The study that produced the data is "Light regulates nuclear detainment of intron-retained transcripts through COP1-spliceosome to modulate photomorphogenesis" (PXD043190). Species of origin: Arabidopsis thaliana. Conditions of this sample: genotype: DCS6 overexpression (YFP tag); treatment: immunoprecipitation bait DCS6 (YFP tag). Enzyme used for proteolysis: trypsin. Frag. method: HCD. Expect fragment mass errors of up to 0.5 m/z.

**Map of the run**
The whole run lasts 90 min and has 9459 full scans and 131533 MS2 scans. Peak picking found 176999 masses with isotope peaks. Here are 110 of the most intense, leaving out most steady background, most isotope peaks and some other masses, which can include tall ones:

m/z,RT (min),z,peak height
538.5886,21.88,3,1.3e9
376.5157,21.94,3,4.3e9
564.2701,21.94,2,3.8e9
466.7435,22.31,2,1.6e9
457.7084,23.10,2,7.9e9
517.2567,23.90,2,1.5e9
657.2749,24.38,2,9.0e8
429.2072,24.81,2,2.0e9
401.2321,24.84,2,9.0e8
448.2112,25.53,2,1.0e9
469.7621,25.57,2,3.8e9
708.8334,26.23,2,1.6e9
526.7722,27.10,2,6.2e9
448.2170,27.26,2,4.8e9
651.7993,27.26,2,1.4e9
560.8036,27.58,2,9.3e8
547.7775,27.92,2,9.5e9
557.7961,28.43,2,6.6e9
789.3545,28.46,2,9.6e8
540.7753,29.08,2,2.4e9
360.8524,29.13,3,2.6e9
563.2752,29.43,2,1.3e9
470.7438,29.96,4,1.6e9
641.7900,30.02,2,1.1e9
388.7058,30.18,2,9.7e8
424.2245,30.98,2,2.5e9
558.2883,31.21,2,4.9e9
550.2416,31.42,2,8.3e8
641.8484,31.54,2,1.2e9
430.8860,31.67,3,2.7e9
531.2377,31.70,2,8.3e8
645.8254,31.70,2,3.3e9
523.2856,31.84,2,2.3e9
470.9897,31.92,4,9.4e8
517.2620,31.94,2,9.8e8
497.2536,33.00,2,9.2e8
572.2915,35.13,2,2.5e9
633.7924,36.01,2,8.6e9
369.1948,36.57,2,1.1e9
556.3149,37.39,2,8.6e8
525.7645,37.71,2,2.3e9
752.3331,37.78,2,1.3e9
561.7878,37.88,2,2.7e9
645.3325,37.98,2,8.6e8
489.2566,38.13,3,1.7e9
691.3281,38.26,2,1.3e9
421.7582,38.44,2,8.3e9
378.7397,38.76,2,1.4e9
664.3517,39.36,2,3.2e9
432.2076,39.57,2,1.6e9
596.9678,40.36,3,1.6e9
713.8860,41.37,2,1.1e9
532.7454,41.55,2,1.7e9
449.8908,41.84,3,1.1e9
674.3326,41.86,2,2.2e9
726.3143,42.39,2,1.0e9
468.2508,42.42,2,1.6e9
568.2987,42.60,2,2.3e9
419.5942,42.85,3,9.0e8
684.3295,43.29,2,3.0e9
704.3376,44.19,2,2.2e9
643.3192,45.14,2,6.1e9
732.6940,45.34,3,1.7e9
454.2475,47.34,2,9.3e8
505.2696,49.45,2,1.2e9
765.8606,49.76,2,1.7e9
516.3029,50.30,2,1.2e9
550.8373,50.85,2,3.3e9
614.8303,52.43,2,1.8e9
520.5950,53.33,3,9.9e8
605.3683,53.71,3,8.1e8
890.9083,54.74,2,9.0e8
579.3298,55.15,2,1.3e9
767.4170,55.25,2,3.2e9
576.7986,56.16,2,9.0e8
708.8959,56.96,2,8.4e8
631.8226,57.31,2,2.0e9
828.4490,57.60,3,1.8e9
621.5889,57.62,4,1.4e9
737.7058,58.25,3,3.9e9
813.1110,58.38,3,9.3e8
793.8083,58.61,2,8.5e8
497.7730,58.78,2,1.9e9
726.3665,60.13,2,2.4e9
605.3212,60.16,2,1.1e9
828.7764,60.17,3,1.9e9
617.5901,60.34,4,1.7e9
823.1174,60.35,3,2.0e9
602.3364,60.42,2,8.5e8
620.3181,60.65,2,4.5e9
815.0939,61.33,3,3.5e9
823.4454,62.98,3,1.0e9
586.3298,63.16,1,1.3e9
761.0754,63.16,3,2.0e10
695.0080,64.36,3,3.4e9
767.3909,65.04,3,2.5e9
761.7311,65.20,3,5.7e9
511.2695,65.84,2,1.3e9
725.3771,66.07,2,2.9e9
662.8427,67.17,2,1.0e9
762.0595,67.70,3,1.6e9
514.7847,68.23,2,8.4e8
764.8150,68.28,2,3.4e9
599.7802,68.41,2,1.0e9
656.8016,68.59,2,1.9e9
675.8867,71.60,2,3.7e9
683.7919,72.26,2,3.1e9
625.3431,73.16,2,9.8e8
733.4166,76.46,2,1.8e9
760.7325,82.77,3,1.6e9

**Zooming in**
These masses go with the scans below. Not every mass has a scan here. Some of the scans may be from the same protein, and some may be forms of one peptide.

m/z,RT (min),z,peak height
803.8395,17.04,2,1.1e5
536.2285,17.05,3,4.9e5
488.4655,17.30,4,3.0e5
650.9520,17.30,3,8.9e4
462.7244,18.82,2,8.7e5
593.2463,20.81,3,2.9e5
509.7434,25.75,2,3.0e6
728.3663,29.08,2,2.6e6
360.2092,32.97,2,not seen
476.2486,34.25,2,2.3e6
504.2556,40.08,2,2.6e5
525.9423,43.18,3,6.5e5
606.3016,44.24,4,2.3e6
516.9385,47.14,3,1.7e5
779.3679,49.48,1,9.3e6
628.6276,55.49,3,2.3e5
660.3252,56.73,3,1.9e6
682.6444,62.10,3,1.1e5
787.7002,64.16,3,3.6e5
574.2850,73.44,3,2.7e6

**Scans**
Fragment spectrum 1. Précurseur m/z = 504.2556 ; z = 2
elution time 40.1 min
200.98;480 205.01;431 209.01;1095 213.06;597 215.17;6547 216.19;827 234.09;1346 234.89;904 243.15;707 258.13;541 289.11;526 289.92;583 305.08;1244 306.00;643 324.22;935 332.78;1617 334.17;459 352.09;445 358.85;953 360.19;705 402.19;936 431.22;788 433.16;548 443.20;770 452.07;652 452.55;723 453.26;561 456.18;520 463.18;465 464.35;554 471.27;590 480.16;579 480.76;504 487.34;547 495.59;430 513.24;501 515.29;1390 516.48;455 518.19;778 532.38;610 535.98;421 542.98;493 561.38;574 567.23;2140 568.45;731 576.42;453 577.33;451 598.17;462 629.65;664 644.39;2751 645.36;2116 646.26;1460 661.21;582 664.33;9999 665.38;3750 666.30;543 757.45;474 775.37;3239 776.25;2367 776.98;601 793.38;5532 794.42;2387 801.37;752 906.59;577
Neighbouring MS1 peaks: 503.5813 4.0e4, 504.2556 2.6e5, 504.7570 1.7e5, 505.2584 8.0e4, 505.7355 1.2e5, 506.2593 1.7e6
Labelled peaks: 234.09 [y2 +SK]; 305.08 [y3 +A]; 567.23 [y5 +DF]; 664.33 [y6 +P]; 332.78 [y6^2]; 793.38 [y7 +E]; 215.17 [b2 +TL]; 775.37 [y7-H2O]; 665.38 [y6 isotope]; 794.42 [y7 isotope]
What it could be:
1. TLEPDFASK (very high)
Source protein: RNA-binding (RRM/RBD/RNP motifs) family protein (At3g21100, A0A1I9LQK5)

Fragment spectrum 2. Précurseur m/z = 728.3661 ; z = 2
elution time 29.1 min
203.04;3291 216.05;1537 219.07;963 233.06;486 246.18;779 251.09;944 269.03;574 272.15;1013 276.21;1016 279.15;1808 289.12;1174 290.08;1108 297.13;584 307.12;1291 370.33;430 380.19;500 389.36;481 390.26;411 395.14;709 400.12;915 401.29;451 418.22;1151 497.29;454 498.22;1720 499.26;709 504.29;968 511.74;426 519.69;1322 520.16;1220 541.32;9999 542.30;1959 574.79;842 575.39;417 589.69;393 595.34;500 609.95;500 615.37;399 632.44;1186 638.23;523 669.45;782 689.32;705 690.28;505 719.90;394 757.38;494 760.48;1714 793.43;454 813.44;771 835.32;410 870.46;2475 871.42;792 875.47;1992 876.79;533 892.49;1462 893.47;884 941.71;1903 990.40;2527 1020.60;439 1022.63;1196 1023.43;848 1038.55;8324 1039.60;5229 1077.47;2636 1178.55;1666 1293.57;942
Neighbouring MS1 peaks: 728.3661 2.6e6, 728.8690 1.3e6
Labelled peaks: 246.18 [y2 +VQ]; 541.32 [y5 +PPT]; 669.45 [y6 +K]; 813.44 [y8 +GS]; 870.46 [y9 +G]; 1038.55 [y11 +PA]; 519.69 [y11^2]; 203.04 [b2 +MA]; 290.08 [b3 +S]; 418.22 [b4 +Q]; 1020.60 [y11-H2O]; 574.79 [y12-H2O^2]; 272.15 [b3-H2O]; 400.12 [b4-H2O]; 497.29 [b5-H2O]; 498.22 [b5-NH3]; 615.37 [a7]; 499.26 [b5-NH3 isotope]; 542.30 [y5 isotope]; 871.42 [y9 isotope]; 1039.60 [y11 isotope]
What it could be:
1. MASQPAGGSKPPTVQ (very high)
Source protein: Ras-related protein RABD2c (RABD2C, Q9SEH3)

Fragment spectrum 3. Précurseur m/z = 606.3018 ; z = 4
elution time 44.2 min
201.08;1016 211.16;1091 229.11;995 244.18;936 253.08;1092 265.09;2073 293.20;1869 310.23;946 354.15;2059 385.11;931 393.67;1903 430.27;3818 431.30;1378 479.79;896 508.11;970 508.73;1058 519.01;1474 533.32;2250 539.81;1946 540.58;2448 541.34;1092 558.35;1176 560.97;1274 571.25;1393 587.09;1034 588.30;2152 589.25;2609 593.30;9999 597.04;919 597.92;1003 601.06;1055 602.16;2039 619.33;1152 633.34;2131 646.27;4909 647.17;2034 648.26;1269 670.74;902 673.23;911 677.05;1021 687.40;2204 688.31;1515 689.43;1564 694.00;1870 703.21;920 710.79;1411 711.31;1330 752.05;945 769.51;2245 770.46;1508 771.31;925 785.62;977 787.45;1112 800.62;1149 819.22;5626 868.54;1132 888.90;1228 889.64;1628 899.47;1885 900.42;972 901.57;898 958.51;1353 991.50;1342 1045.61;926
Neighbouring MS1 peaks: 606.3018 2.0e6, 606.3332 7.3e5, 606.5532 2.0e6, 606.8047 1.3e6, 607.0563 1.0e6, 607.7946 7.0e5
Labelled peaks: 430.27 [y4]; 558.35 [y5 +K]; 687.40 [y6 +E]; 958.51 [y9 +GDV]; 479.79 [y9^2]; 694.00 [y13^2]; 888.90 [y17^2]; 593.30 [y17^3]; 293.20 [b2 +YE]; 646.27 [b5 +THD]; 899.47 [b8 +PGV]; 689.43 [b12^2]; 819.22 [b15^2 +SGD]; 868.54 [b16^2 +V]; 265.09 [a2]; 1045.61 [y10 or b19^2]; 602.16 [precursor-H2O^4]; 431.30 [y4 isotope]; 647.17 [b5 isotope]; 900.42 [b8 isotope]
What it could be:
1. YETHDPGVHLDISGDVEKPSVK (very high)
Source protein: Uncharacterized protein At1g63310 (At1g63310, Q9C8T5)

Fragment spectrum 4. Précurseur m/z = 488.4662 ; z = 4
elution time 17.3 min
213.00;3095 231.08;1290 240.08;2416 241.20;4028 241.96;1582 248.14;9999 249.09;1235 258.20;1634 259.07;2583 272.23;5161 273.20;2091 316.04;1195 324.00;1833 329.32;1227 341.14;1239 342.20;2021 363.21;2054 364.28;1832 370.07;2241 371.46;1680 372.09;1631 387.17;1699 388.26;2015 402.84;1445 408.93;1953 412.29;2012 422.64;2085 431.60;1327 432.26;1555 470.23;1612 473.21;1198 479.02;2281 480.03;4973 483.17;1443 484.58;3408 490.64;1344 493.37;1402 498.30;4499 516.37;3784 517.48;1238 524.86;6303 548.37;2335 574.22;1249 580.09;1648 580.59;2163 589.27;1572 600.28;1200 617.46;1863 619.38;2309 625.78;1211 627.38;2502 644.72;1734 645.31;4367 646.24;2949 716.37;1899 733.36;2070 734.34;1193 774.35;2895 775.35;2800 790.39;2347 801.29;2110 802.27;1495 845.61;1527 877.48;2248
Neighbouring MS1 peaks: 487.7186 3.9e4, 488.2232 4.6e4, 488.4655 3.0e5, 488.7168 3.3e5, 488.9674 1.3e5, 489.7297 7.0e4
Labelled peaks: 248.14 [y2 +TK]; 363.21 [y3 +D]; 548.37 [y5 +GK]; 619.38 [y6 +A]; 733.36 [y7 +N]; 524.86 [y10^2 +GEE]; 589.27 [y11^2 +E]; 258.20 [b2 +KE]; 387.17 [b3 +E]; 645.31 [b5 +EE]; 774.35 [b6 +E]; 716.37 [y7-NH3]; 498.30 [b4-H2O]; 734.34 [y7 isotope]
What it could be:
1. KEEEEEEGEENAGKDTK (very high)
Source protein: Tudor/PWWP/MBT superfamily protein (At5g10950, Q9LEU5)

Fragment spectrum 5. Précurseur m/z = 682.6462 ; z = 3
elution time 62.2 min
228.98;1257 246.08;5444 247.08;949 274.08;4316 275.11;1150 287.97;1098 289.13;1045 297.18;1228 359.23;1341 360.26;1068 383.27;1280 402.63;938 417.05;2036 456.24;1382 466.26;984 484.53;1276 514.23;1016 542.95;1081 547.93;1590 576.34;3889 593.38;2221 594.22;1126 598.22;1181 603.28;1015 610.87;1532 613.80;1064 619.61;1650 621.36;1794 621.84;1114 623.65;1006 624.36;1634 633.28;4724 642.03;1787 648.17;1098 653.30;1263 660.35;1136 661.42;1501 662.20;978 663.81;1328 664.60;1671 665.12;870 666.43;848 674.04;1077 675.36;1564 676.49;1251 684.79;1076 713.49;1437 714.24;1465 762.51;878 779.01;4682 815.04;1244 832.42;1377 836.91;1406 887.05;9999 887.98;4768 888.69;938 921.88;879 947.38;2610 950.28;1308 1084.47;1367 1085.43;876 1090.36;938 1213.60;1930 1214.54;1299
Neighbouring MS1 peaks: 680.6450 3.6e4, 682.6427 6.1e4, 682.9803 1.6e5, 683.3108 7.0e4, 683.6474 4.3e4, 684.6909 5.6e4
Labelled peaks: 359.23 [y3 +ALR]; 603.28 [y5 +ED]; 660.35 [y6 +G]; 832.42 [y8 +AT]; 947.38 [y9 +D]; 1084.47 [y10 +H]; 542.95 [y10^2]; 1213.60 [y11 +E]; 663.81 [y12^2 +L]; 779.01 [y14^2 +MV]; 887.05 [y16^2 +TD]; 274.08 [b2 +SW]; 621.36 [b5 +TDM]; 456.24 [y4-H2O]; 246.08 [a2]; 713.49 [y13^2 or b13-H2O^2]; 1085.43 [y10 isotope]
What it could be:
1. SWTDMVLEHDATGEDALR (very high)
Source protein: Protein root UVB sensitive 2, chloroplastic (RUS2, Q9SJX7)

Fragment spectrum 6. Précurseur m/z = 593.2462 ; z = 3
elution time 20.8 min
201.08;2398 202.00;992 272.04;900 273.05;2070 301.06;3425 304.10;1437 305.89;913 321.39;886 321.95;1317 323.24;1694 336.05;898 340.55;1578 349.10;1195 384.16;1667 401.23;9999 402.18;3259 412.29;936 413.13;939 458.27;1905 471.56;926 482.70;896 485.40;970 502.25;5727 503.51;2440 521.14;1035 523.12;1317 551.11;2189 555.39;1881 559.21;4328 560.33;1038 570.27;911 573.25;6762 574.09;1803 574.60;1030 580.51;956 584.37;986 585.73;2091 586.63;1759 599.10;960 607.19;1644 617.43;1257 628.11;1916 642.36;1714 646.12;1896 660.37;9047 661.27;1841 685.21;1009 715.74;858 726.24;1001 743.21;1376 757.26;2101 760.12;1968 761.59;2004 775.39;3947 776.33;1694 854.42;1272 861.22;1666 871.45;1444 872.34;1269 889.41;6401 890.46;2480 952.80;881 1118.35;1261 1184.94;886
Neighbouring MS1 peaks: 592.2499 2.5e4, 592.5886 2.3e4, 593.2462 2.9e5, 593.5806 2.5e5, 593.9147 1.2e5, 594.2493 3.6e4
Labelled peaks: 304.10 [y2 +ER]; 401.23 [y3 +P]; 201.08 [y3^2]; 502.25 [y4 +T]; 573.25 [y5 +A]; 660.37 [y6 +S]; 775.39 [y7 +D]; 889.41 [y8 +N]; 301.06 [b2 +HY]; 559.21 [b4 +EE]; 1118.35 [b9]; 384.16 [y3-NH3]; 642.36 [y6-H2O]; 743.21 [b6-NH3]; 273.05 [a2]; 560.33 [b4 isotope]; 574.09 [y5 isotope]; 661.27 [y6 isotope]; 776.33 [y7 isotope]; 890.46 [y8 isotope]
What it could be:
1. HYEESNENDSATPER (very high)
Source protein: CCHC-type domain-containing protein (AN1_LOCUS14673, A0A654FI58)

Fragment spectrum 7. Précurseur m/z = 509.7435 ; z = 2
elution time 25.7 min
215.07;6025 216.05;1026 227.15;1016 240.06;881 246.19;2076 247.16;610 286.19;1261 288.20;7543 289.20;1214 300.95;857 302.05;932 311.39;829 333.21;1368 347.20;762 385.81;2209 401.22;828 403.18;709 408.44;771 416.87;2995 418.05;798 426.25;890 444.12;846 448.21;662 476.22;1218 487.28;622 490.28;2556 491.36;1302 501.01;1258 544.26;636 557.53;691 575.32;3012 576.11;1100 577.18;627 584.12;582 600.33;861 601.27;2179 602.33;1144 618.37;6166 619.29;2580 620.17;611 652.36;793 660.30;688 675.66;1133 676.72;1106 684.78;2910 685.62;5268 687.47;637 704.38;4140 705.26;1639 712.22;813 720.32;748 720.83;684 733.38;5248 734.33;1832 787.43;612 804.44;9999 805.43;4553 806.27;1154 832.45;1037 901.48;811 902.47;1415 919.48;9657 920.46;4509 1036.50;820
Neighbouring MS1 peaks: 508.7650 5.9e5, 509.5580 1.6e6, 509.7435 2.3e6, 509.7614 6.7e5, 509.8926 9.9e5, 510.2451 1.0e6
Labelled peaks: 288.20 [y2 +LR]; 403.18 [y3 +D]; 490.28 [y4 +S]; 618.37 [y5 +Q]; 733.38 [y6 +D]; 804.44 [y7 +A]; 919.48 [y8 +D]; 215.07 [b2 +VD]; 286.19 [b3 +A]; 401.22 [b4 +D]; 600.33 [y5-H2O]; 787.43 [y7-NH3]; 901.48 [y8-H2O]; 501.01 [precursor-H2O^2]; 619.29 [y5 isotope]; 734.33 [y6 isotope]; 805.43 [y7 isotope]; 920.46 [y8 isotope]
What it could be:
1. VDADQSDLR (very high)
Source protein: ADP-ribosylation factor GTPase-activating protein AGD3 (AGD3, Q5W7F2)

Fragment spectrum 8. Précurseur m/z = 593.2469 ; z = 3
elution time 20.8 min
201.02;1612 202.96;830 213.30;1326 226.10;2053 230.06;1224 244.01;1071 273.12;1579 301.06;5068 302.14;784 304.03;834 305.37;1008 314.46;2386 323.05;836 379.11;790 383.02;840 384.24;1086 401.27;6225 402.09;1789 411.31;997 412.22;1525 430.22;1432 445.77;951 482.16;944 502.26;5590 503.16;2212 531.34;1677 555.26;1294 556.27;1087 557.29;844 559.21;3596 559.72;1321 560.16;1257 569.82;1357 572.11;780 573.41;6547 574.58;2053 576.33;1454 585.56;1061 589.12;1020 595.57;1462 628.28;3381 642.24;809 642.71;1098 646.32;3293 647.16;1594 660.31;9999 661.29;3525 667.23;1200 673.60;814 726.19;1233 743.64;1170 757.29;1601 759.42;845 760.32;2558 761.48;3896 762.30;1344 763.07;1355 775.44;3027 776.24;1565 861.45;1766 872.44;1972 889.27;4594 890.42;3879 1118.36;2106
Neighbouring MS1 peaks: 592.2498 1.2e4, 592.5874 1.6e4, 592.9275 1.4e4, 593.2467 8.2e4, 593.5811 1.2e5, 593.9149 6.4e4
Same precursor as scan 6 and at about the same time. Shared peaks include scan 6's b4, b9, y2, y3, y4, y5, y6 and y7.
Labelled peaks: 304.03 [y2 +ER]; 401.27 [y3 +P]; 502.26 [y4 +T]; 573.41 [y5 +A]; 660.31 [y6 +S]; 775.44 [y7 +D]; 301.06 [b2 +HY]; 430.22 [b3 +E]; 559.21 [b4 +E]; 646.32 [b5 +S]; 760.32 [b6 +N]; 1118.36 [b9 +END]; 559.72 [b9^2]; 384.24 [y3-NH3]; 555.26 [y5-H2O]; 642.24 [y6-H2O]; 379.11 [y7-H2O^2]; 412.22 [b3-H2O]; 628.28 [b5-H2O]; 273.12 [a2]; 889.27 [b7 or y8]; 503.16 [y4 isotope]; 574.58 [y5 isotope]; 647.16 [b5 isotope]; 661.29 [y6 isotope]; 776.24 [y7 isotope]
What it could be:
1. HYEESNENDSATPER (very high)
Source protein: CCHC-type domain-containing protein (AN1_LOCUS14673, A0A654FI58)

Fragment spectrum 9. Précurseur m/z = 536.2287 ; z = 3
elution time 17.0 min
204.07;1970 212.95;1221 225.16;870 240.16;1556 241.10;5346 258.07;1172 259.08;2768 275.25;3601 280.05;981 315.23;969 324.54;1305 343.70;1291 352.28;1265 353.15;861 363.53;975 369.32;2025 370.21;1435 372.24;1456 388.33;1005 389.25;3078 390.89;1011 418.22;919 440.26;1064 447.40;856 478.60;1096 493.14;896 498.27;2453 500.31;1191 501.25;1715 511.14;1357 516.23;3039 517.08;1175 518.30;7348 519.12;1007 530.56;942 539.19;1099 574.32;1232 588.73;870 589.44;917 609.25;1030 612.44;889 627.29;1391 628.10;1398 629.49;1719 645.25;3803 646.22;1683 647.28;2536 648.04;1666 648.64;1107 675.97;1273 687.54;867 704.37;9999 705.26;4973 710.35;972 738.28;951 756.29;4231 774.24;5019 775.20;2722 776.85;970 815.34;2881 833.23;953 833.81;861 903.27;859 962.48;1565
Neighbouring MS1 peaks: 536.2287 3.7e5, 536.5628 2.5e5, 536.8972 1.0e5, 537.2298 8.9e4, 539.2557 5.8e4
Against scan 4, the neutral mass is about 344.17 Da lighter. The peaks in common include that scan's b5 and b6. Shifted by that mass: that scan's y5 to 204.07 (y2 here), y6 to 275.25 (y3 here), y7 to 389.25 (y4 here).
Labelled peaks: 204.07 [y2 +GK]; 275.25 [y3 +A]; 389.25 [y4 +N]; 518.30 [y5 +E]; 647.28 [y6 +E]; 704.37 [y7 +G]; 962.48 [y9 +EE]; 516.23 [b4]; 645.25 [b5 +E]; 774.24 [b6 +E]; 372.24 [y4-NH3]; 500.31 [y5-H2O]; 501.25 [y5-NH3]; 240.16 [b2-H2O]; 241.10 [b2-NH3]; 498.27 [b4-H2O]; 627.29 [b5-H2O]; 756.29 [b6-H2O]; 530.56 [precursor-H2O^3]; 517.08 [b4 isotope]; 519.12 [y5 isotope]; 646.22 [b5 isotope]; 705.26 [y7 isotope]; 775.20 [b6 isotope]
What it could be:
1. KEEEEEEGEENAGK (very high)
Source protein: Tudor/PWWP/MBT superfamily protein (At5g10950, Q9LEU5)

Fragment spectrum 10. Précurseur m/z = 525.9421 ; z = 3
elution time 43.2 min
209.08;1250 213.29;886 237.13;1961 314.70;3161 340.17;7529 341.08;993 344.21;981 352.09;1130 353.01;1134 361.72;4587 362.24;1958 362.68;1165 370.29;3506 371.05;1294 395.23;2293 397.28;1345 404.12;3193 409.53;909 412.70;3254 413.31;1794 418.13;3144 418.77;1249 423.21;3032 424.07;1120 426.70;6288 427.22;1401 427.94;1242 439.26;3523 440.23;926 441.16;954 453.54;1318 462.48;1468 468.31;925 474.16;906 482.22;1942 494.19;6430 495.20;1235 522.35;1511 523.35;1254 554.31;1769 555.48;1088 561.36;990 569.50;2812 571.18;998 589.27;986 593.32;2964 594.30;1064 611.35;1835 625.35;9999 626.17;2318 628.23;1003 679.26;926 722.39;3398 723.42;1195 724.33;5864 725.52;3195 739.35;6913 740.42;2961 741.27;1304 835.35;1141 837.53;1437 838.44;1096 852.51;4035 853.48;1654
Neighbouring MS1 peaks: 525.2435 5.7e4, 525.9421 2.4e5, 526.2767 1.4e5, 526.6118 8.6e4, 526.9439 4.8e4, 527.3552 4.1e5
Labelled peaks: 340.17 [y3 +HAL]; 439.26 [y4 +V]; 554.31 [y5 +D]; 625.35 [y6 +A]; 837.53 [y8 +LV]; 482.22 [b4]; 611.35 [b5 +E]; 739.35 [b6 +Q]; 370.29 [b6^2]; 852.51 [b7 +L]; 426.70 [b7^2]; 569.50 [b10^2 +VAD]; 724.33 [y13^2 or y7]; 440.23 [y4 isotope]; 626.17 [y6 isotope]; 740.42 [b6 isotope]; 853.48 [b7 isotope]
What it could be:
1. KTHDEQLVADVHAL (very high)
Source protein: Acyl-coenzyme A oxidase 2, peroxisomal (ACX2, O65201)

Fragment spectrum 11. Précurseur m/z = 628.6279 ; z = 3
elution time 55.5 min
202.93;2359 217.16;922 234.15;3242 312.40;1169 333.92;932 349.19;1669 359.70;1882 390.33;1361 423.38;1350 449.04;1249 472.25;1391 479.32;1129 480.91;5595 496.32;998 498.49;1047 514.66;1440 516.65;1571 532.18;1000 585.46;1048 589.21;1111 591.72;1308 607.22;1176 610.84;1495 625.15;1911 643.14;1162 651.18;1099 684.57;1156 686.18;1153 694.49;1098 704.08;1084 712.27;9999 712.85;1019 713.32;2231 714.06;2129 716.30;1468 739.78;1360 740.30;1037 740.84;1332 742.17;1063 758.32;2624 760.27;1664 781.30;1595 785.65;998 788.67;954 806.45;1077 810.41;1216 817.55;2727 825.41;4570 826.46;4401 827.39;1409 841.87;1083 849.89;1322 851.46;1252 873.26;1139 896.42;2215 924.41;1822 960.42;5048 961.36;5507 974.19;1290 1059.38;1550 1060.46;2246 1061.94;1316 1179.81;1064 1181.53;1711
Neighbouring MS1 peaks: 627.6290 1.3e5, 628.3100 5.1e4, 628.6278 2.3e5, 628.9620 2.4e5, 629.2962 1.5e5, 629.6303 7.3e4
Labelled peaks: 234.15 [y2 +SK]; 349.19 [y3 +D]; 496.32 [y4 +F]; 625.15 [y5 +E]; 712.27 [y6 +S]; 825.41 [y7 +L]; 924.41 [y8 +V]; 841.87 [y14^2]; 202.93 [b2 +SD]; 472.25 [b4 +LR]; 716.30 [b6 +PM[+15.9949]]; 423.38 [b7^2 +E]; 960.42 [b8 +D]; 480.91 [b8^2]; 1059.38 [b9 +V]; 607.22 [y5-H2O]
What it could be:
1. SDLRPM[+15.9949]EDVLSEFDSK (very high)
Source protein: CCR4-NOT transcription complex subunit 11 (AN1_LOCUS22628, A0A654G253)

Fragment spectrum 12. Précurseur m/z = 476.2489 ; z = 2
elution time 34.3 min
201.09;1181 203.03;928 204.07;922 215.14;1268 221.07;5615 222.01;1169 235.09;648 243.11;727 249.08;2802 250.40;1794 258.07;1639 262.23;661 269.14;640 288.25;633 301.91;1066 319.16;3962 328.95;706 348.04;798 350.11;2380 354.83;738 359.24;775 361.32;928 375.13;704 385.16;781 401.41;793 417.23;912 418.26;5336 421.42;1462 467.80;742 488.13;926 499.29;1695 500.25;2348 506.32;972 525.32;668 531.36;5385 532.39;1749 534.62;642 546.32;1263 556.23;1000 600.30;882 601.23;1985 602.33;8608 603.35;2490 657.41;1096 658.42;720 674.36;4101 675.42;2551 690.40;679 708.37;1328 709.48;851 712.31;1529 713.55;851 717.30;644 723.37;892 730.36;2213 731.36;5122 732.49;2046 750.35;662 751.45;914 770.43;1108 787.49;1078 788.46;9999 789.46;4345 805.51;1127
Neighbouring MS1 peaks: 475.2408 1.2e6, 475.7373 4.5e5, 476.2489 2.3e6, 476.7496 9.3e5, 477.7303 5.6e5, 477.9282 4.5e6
Labelled peaks: 262.23 [y2 +SR]; 319.16 [y3 +G]; 418.26 [y4 +V]; 531.36 [y5 +L]; 602.33 [y6 +A]; 301.91 [y6^2]; 731.36 [y7 +E]; 788.46 [y8 +G]; 221.07 [b2 +YG]; 350.11 [b3 +E]; 690.40 [b7]; 770.43 [y8-H2O]; 203.03 [b2-H2O]; 532.39 [y5 isotope]; 603.35 [y6 isotope]; 732.49 [y7 isotope]; 789.46 [y8 isotope]
What it could be:
1. YGEALVGSR (very high)
Source protein: Tudor/PWWP/MBT superfamily protein (At5g10950, Q9LEU5)

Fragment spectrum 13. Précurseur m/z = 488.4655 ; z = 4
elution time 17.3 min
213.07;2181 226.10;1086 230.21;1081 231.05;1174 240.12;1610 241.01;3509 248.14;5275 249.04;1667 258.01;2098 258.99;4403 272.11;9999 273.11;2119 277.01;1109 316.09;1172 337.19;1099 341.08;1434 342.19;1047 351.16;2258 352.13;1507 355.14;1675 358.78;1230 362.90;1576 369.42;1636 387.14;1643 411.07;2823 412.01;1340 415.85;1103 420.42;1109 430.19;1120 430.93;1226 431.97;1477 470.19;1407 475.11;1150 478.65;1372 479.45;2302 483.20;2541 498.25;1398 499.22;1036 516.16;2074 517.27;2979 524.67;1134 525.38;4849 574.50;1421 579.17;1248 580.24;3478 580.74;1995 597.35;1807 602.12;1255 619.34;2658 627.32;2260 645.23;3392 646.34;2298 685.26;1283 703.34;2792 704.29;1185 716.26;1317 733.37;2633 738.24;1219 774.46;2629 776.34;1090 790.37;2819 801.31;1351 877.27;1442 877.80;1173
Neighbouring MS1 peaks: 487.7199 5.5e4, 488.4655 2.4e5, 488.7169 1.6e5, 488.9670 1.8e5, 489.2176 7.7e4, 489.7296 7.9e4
The same precursor as scan 4 and at about the same time. Recurring here: that scan's b3, b5, y2, y6 and y7.
Labelled peaks: 248.14 [y2 +TK]; 619.34 [y6]; 733.37 [y7 +N]; 431.97 [y8^2 +E]; 387.14 [b3 +KEE]; 258.99 [b4^2 +E]; 645.23 [b5 +E]; 580.24 [y11-H2O^2]; 240.12 [b2-H2O]
What it could be:
1. KEEEEEEGEENAGKDTK (very high)
Source protein: Tudor/PWWP/MBT superfamily protein (At5g10950, Q9LEU5)

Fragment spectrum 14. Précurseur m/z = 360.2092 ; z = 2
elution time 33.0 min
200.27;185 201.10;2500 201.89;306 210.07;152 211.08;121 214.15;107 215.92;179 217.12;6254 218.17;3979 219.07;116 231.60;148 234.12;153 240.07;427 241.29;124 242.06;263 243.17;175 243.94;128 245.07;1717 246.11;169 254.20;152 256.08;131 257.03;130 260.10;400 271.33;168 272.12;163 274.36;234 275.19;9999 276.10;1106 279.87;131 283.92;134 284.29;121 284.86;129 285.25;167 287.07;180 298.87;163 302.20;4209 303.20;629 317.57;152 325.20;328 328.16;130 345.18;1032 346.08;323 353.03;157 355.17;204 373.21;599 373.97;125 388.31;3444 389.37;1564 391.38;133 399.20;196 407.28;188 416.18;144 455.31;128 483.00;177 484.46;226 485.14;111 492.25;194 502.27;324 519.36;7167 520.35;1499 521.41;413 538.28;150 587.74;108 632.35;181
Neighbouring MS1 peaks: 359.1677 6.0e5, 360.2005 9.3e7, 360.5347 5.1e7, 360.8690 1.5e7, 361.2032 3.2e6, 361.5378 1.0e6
Labelled peaks: 218.17 [y2 +AK]; 275.19 [y3 +G]; 388.31 [y4 +I]; 519.36 [y5 +M]; 260.10 [y5^2]; 201.10 [b2 +SI]; 520.35 [y5 isotope]
What it could be:
1. SIMIGAK (very high)
Source protein: Uncharacterized protein At1g63310 (At1g63310, Q9C8T5)

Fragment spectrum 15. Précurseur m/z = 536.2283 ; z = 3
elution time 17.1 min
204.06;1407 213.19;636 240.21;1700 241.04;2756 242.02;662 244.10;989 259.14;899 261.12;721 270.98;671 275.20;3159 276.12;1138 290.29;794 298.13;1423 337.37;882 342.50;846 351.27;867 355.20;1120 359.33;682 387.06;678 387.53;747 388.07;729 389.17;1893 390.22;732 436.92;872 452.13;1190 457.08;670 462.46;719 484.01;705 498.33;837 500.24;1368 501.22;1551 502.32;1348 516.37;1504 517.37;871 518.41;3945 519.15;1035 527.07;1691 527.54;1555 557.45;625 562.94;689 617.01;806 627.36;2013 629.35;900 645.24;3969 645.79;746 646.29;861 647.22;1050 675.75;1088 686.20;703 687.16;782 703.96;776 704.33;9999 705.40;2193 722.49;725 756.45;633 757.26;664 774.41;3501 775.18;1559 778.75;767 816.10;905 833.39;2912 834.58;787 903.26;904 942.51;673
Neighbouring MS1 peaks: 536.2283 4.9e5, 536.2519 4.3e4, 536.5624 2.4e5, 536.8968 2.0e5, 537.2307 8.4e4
The same precursor as scan 9 and at about the same time. Shared peaks include that scan's b5, b6, y2, y3, y4, y5, y6 and y7.
Labelled peaks: 204.06 [y2 +GK]; 275.20 [y3 +A]; 389.17 [y4 +N]; 518.41 [y5 +E]; 647.22 [y6 +E]; 704.33 [y7 +G]; 833.39 [y8 +E]; 675.75 [y12^2]; 387.06 [b3 +KEE]; 516.37 [b4 +E]; 645.24 [b5 +E]; 774.41 [b6 +E]; 903.26 [b7 +E]; 452.13 [b7^2]; 500.24 [y5-H2O]; 501.22 [y5-NH3]; 629.35 [y6-H2O]; 240.21 [b2-H2O]; 241.04 [b2-NH3]; 498.33 [b4-H2O]; 627.36 [b5-H2O]; 756.45 [b6-H2O]; 757.26 [b6-NH3]; 359.33 [a3]; 705.40 [y7 isotope]; 834.58 [y8 isotope]
What it could be:
1. KEEEEEEGEENAGK (very high)
Source protein: Tudor/PWWP/MBT superfamily protein (At5g10950, Q9LEU5)

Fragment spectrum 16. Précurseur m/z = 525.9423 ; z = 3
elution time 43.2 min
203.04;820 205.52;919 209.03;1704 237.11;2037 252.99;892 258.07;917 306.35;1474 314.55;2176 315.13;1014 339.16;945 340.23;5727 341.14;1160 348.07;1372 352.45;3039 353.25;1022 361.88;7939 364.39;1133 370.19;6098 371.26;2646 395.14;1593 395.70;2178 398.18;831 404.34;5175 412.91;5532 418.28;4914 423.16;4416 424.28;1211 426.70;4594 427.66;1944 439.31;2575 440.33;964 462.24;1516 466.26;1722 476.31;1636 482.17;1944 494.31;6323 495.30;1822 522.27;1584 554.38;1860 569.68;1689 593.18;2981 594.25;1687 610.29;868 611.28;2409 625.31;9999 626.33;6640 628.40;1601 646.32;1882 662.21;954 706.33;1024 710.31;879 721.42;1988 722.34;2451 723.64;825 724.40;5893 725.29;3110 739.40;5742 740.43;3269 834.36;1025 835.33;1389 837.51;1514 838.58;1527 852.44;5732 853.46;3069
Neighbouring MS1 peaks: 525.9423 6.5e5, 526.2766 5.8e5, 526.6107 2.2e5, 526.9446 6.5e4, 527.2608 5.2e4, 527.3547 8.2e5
Same precursor as scan 10 and at about the same time. Recurring here: scan 10's b6^2, b7, b7^2, y3, y4, y5, y6 and y8.
Labelled peaks: 203.04 [y2 +AL]; 340.23 [y3 +H]; 439.31 [y4 +V]; 554.38 [y5 +D]; 625.31 [y6 +A]; 837.51 [y8 +LV]; 482.17 [b4]; 611.28 [b5 +E]; 306.35 [b5^2]; 739.40 [b6 +Q]; 370.19 [b6^2]; 852.44 [b7 +L]; 426.70 [b7^2]; 476.31 [b8^2 +V]; 412.91 [b11^3 +ADV]; 722.34 [b6-NH3]; 724.40 [y7 or y13^2]; 440.33 [y4 isotope]; 740.43 [b6 isotope]; 853.46 [b7 isotope]
What it could be:
1. KTHDEQLVADVHAL (very high)
Source protein: Acyl-coenzyme A oxidase 2, peroxisomal (ACX2, O65201)

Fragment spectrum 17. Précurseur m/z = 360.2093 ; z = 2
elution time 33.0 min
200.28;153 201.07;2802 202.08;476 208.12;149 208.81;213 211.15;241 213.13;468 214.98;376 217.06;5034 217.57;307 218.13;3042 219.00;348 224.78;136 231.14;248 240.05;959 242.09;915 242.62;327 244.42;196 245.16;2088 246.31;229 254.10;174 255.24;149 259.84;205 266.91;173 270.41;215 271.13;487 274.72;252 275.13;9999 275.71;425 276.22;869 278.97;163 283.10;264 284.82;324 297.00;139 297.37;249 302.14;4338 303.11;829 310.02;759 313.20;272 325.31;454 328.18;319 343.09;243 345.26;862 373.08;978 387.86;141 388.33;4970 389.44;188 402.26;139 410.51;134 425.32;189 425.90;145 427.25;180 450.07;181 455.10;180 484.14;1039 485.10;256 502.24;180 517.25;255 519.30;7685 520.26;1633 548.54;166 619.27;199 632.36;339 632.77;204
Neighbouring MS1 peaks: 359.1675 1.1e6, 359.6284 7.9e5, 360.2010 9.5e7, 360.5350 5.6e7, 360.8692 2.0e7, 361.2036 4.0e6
Same precursor as scan 14 and at about the same time. The peaks in common include scan 14's b2, y3, y4 and y5.
Labelled peaks: 275.13 [y3 +GAK]; 388.33 [y4 +I]; 519.30 [y5 +M]; 632.36 [y6 +I]; 201.07 [b2 +SI]; 389.44 [y4 isotope]; 520.26 [y5 isotope]
What it could be:
1. SIMIGAK (very high)
Source protein: Uncharacterized protein At1g63310 (At1g63310, Q9C8T5)

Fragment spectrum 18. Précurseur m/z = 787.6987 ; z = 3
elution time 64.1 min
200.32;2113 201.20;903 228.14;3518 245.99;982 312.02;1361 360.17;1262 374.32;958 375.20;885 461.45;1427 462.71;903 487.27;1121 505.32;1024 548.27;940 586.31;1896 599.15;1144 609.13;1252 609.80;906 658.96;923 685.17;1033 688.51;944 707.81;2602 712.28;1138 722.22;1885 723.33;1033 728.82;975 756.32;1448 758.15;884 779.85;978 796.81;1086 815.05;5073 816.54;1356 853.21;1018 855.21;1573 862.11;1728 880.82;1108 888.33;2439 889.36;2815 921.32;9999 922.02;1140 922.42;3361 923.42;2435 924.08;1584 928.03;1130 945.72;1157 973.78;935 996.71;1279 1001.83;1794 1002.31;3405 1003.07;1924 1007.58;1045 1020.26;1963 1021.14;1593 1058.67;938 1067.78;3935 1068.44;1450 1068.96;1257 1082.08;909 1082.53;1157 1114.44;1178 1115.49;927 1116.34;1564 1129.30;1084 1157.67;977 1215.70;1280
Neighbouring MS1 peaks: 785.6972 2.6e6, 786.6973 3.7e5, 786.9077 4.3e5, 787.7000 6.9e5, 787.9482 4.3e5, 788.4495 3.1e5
Labelled peaks: 921.32 [y8]; 1020.26 [y9 +V]; 1157.67 [y10 +H]; 707.81 [y12^2 +EQ]; 815.05 [y14^2 +VD]; 888.33 [y15^2 +F]; 1002.31 [y17^2 +NL]; 1067.78 [y18^2 +M]; 228.14 [b2 +NL]; 586.31 [b5 +MNL]; 548.27 [y5-H2O]; 1021.14 [y9 isotope]
What it could be:
1. NLMNLFVDEQHVPEESSNMK (high)
Source protein: DNA polymerase V family (MSJ1.26, Q9FGF4)

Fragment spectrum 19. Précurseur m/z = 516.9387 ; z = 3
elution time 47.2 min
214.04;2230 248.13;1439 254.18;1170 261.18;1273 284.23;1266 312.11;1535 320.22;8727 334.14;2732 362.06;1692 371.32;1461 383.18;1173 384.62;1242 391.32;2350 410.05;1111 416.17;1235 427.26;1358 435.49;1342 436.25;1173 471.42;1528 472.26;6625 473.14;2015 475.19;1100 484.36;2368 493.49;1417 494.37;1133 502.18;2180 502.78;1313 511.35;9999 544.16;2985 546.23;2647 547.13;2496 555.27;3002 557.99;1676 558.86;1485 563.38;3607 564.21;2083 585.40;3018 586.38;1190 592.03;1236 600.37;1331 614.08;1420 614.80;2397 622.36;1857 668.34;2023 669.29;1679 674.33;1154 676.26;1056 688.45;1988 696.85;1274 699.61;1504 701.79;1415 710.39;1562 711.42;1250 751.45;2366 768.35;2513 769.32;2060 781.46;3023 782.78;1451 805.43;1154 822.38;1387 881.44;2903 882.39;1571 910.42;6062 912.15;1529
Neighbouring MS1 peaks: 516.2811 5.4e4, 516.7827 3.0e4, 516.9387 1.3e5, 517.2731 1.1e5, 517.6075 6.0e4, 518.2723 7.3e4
Labelled peaks: 563.38 [y4]; 710.39 [y5 +F]; 781.46 [y6 +A]; 391.32 [y6^2]; 910.42 [y7 +E]; 427.26 [b3 +NRR]; 320.22 [b5^2 +PD]; 768.35 [b6 +E]; 384.62 [b6^2]; 557.99 [b9^2 +AFQ]; 511.35 [precursor-H2O^3]
What it could be:
1. NRRPDEAFQLFR (very high)
Source protein: Pentatricopeptide repeat-containing protein At3g26630, chloroplastic (PCMP-A6, Q38959)

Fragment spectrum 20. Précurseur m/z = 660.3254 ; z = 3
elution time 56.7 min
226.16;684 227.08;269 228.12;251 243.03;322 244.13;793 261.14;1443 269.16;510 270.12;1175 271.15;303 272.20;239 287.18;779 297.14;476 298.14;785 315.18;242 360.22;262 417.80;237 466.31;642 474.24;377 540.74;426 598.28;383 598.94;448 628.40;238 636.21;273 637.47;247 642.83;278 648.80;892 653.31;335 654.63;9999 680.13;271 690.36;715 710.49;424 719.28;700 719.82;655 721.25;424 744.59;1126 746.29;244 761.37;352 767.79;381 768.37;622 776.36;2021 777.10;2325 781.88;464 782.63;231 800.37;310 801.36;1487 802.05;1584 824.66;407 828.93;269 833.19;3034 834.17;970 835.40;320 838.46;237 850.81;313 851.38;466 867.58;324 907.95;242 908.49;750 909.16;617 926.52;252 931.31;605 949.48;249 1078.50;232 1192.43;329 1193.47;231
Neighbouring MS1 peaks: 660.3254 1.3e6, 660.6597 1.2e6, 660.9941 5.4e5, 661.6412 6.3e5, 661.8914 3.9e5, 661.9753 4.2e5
Labelled peaks: 261.14 [y2 +NK]; 360.22 [y3 +V]; 474.24 [y4 +N]; 690.36 [y6 +SE]; 761.37 [y7 +A]; 540.74 [y9^2 +RY]; 598.28 [y10^2 +D]; 776.36 [y13^2 +NEI]; 833.19 [y14^2 +L]; 315.18 [b2 +QW]; 297.14 [b2-H2O]; 298.14 [b2-NH3]; 653.31 [b5-H2O]; 744.59 [b12-H2O^2]; 801.36 [b13-H2O^2]; 287.18 [a2]
What it could be:
1. QWLNEIDRYASENVNK (very high)
Source protein: Ras-related protein RABD2c (RABD2C, Q9SEH3) (or a close relative)

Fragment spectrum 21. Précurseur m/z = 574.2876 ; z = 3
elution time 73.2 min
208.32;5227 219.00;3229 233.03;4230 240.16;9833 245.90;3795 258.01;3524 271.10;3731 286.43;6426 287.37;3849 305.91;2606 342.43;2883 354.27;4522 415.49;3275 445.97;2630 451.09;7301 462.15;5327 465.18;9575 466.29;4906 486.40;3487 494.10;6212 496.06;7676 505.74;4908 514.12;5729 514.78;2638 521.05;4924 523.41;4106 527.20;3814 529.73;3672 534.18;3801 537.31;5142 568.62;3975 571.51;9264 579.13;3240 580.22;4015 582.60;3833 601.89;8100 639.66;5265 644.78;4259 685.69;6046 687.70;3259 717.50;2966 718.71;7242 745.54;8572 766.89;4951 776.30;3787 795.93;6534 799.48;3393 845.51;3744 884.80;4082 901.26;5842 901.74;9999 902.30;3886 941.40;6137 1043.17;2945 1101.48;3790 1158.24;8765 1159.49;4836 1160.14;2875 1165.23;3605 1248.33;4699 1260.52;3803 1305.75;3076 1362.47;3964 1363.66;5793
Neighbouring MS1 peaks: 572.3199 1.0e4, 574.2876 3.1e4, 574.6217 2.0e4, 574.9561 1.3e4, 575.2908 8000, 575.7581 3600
Labelled peaks: 245.90 [y2 +NL]; 776.30 [y15^2]; 258.01 [b3 +IGS]; 415.49 [b8^2]; 901.26 [b9 +A]; 451.09 [b9^2]; 1101.48 [b11 +LS]; 580.22 [b12^2 +G]
What it could be:
1. IGSGDRDEALSGFLGNL (high)
Source protein: CCR4-NOT transcription complex subunit 11 (AN1_LOCUS22628, A0A654G253)

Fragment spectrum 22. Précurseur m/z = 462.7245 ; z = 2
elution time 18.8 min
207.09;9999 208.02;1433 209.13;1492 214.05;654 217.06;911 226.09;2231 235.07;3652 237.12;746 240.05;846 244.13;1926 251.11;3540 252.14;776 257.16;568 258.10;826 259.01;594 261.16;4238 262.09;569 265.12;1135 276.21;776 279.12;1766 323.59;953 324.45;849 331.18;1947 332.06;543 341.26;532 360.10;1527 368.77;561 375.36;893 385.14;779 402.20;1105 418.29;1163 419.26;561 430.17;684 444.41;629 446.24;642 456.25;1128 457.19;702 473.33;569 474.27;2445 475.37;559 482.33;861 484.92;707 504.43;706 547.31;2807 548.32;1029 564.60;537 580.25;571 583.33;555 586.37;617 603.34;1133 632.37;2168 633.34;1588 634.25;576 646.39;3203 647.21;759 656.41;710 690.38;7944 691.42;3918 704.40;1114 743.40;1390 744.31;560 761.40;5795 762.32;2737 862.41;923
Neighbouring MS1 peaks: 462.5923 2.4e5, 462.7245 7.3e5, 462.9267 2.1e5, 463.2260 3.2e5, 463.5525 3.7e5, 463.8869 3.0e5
Against scan 20, this peptide measures about 1054.52 Da lighter. The peaks in common include scan 20's y2, y3, y4, y6 and y7.
Labelled peaks: 261.16 [y2 +NK]; 360.10 [y3 +V]; 474.27 [y4 +N]; 603.34 [y5 +E]; 690.38 [y6 +S]; 761.40 [y7 +A]; 235.07 [b2 +YA]; 244.13 [y2-NH3]; 586.37 [y5-NH3]; 743.40 [y7-H2O]; 217.06 [b2-H2O]; 547.31 [b5-H2O]; 646.39 [b6-H2O]; 207.09 [a2]; 475.37 [y4 isotope]; 548.32 [b5-H2O isotope]; 691.42 [y6 isotope]; 762.32 [y7 isotope]
What it could be:
1. YASENVNK (very high)
Source protein: Ras-related protein RABD2c (RABD2C, Q9SEH3) (or a close relative)

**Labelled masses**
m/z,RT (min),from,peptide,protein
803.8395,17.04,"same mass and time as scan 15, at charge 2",KEEEEEEGEENAGK,Tudor/PWWP/MBT superfamily protein (Q9LEU5)
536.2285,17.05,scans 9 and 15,KEEEEEEGEENAGK,Tudor/PWWP/MBT superfamily protein (Q9LEU5)
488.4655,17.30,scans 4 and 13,KEEEEEEGEENAGKDTK,Tudor/PWWP/MBT superfamily protein (Q9LEU5)
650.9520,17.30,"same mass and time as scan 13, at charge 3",KEEEEEEGEENAGKDTK,Tudor/PWWP/MBT superfamily protein (Q9LEU5)
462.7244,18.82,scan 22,YASENVNK,RABD2C (or a close relative)
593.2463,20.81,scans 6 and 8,HYEESNENDSATPER,CCHC-type domain-containing protein (A0A654FI58)
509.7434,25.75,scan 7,VDADQSDLR,AGD3
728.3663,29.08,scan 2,MASQPAGGSKPPTVQ,RABD2C
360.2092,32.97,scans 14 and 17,SIMIGAK,Uncharacterized protein At1g63310 (Q9C8T5)
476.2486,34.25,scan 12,YGEALVGSR,Tudor/PWWP/MBT superfamily protein (Q9LEU5)
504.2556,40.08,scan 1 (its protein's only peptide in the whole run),TLEPDFASK,RNA-binding (RRM/RBD/RNP motifs) family protein (A0A1I9LQK5) (rests on one peptide)
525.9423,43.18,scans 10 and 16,KTHDEQLVADVHAL,ACX2
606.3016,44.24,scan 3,YETHDPGVHLDISGDVEKPSVK,Uncharacterized protein At1g63310 (Q9C8T5)
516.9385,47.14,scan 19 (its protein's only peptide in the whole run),NRRPDEAFQLFR,PCMP-A6 (rests on one peptide)
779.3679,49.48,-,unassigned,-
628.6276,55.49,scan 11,SDLRPM[+15.9949]EDVLSEFDSK,CCR4-NOT transcription complex subunit 11 (A0A654G253)
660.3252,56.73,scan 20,QWLNEIDRYASENVNK,RABD2C (or a close relative)
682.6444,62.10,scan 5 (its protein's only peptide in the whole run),SWTDMVLEHDATGEDALR,RUS2 (rests on one peptide)
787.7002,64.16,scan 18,NLMNLFVDEQHVPEESSNMK,MSJ1.26
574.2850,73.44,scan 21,IGSGDRDEALSGFLGNL,CCR4-NOT transcription complex subunit 11 (A0A654G253)

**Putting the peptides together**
- Scans 2, 20 and 22: 3 peptides of Ras-related protein RABD2c (RABD2C, Q9SEH3). These scans cover residues 101-116 and 173-187 of its 202 residues. 2 of the peptides could also come from a close relative.
- Scans 3, 14 and 17: 2 peptides of Uncharacterized protein At1g63310 (At1g63310, Q9C8T5). These scans cover residues 100-128 of its 154 residues.
- Scans 4, 9, 12, 13 and 15: 3 peptides of Tudor/PWWP/MBT superfamily protein (At5g10950, Q9LEU5). These scans cover residues 33-41 and 373-389 of its 395 residues.
- Scans 11 and 21: 2 peptides of CCR4-NOT transcription complex subunit 11 (AN1_LOCUS22628, A0A654G253). These scans cover residues 23-38 and 203-219 of its 445 residues.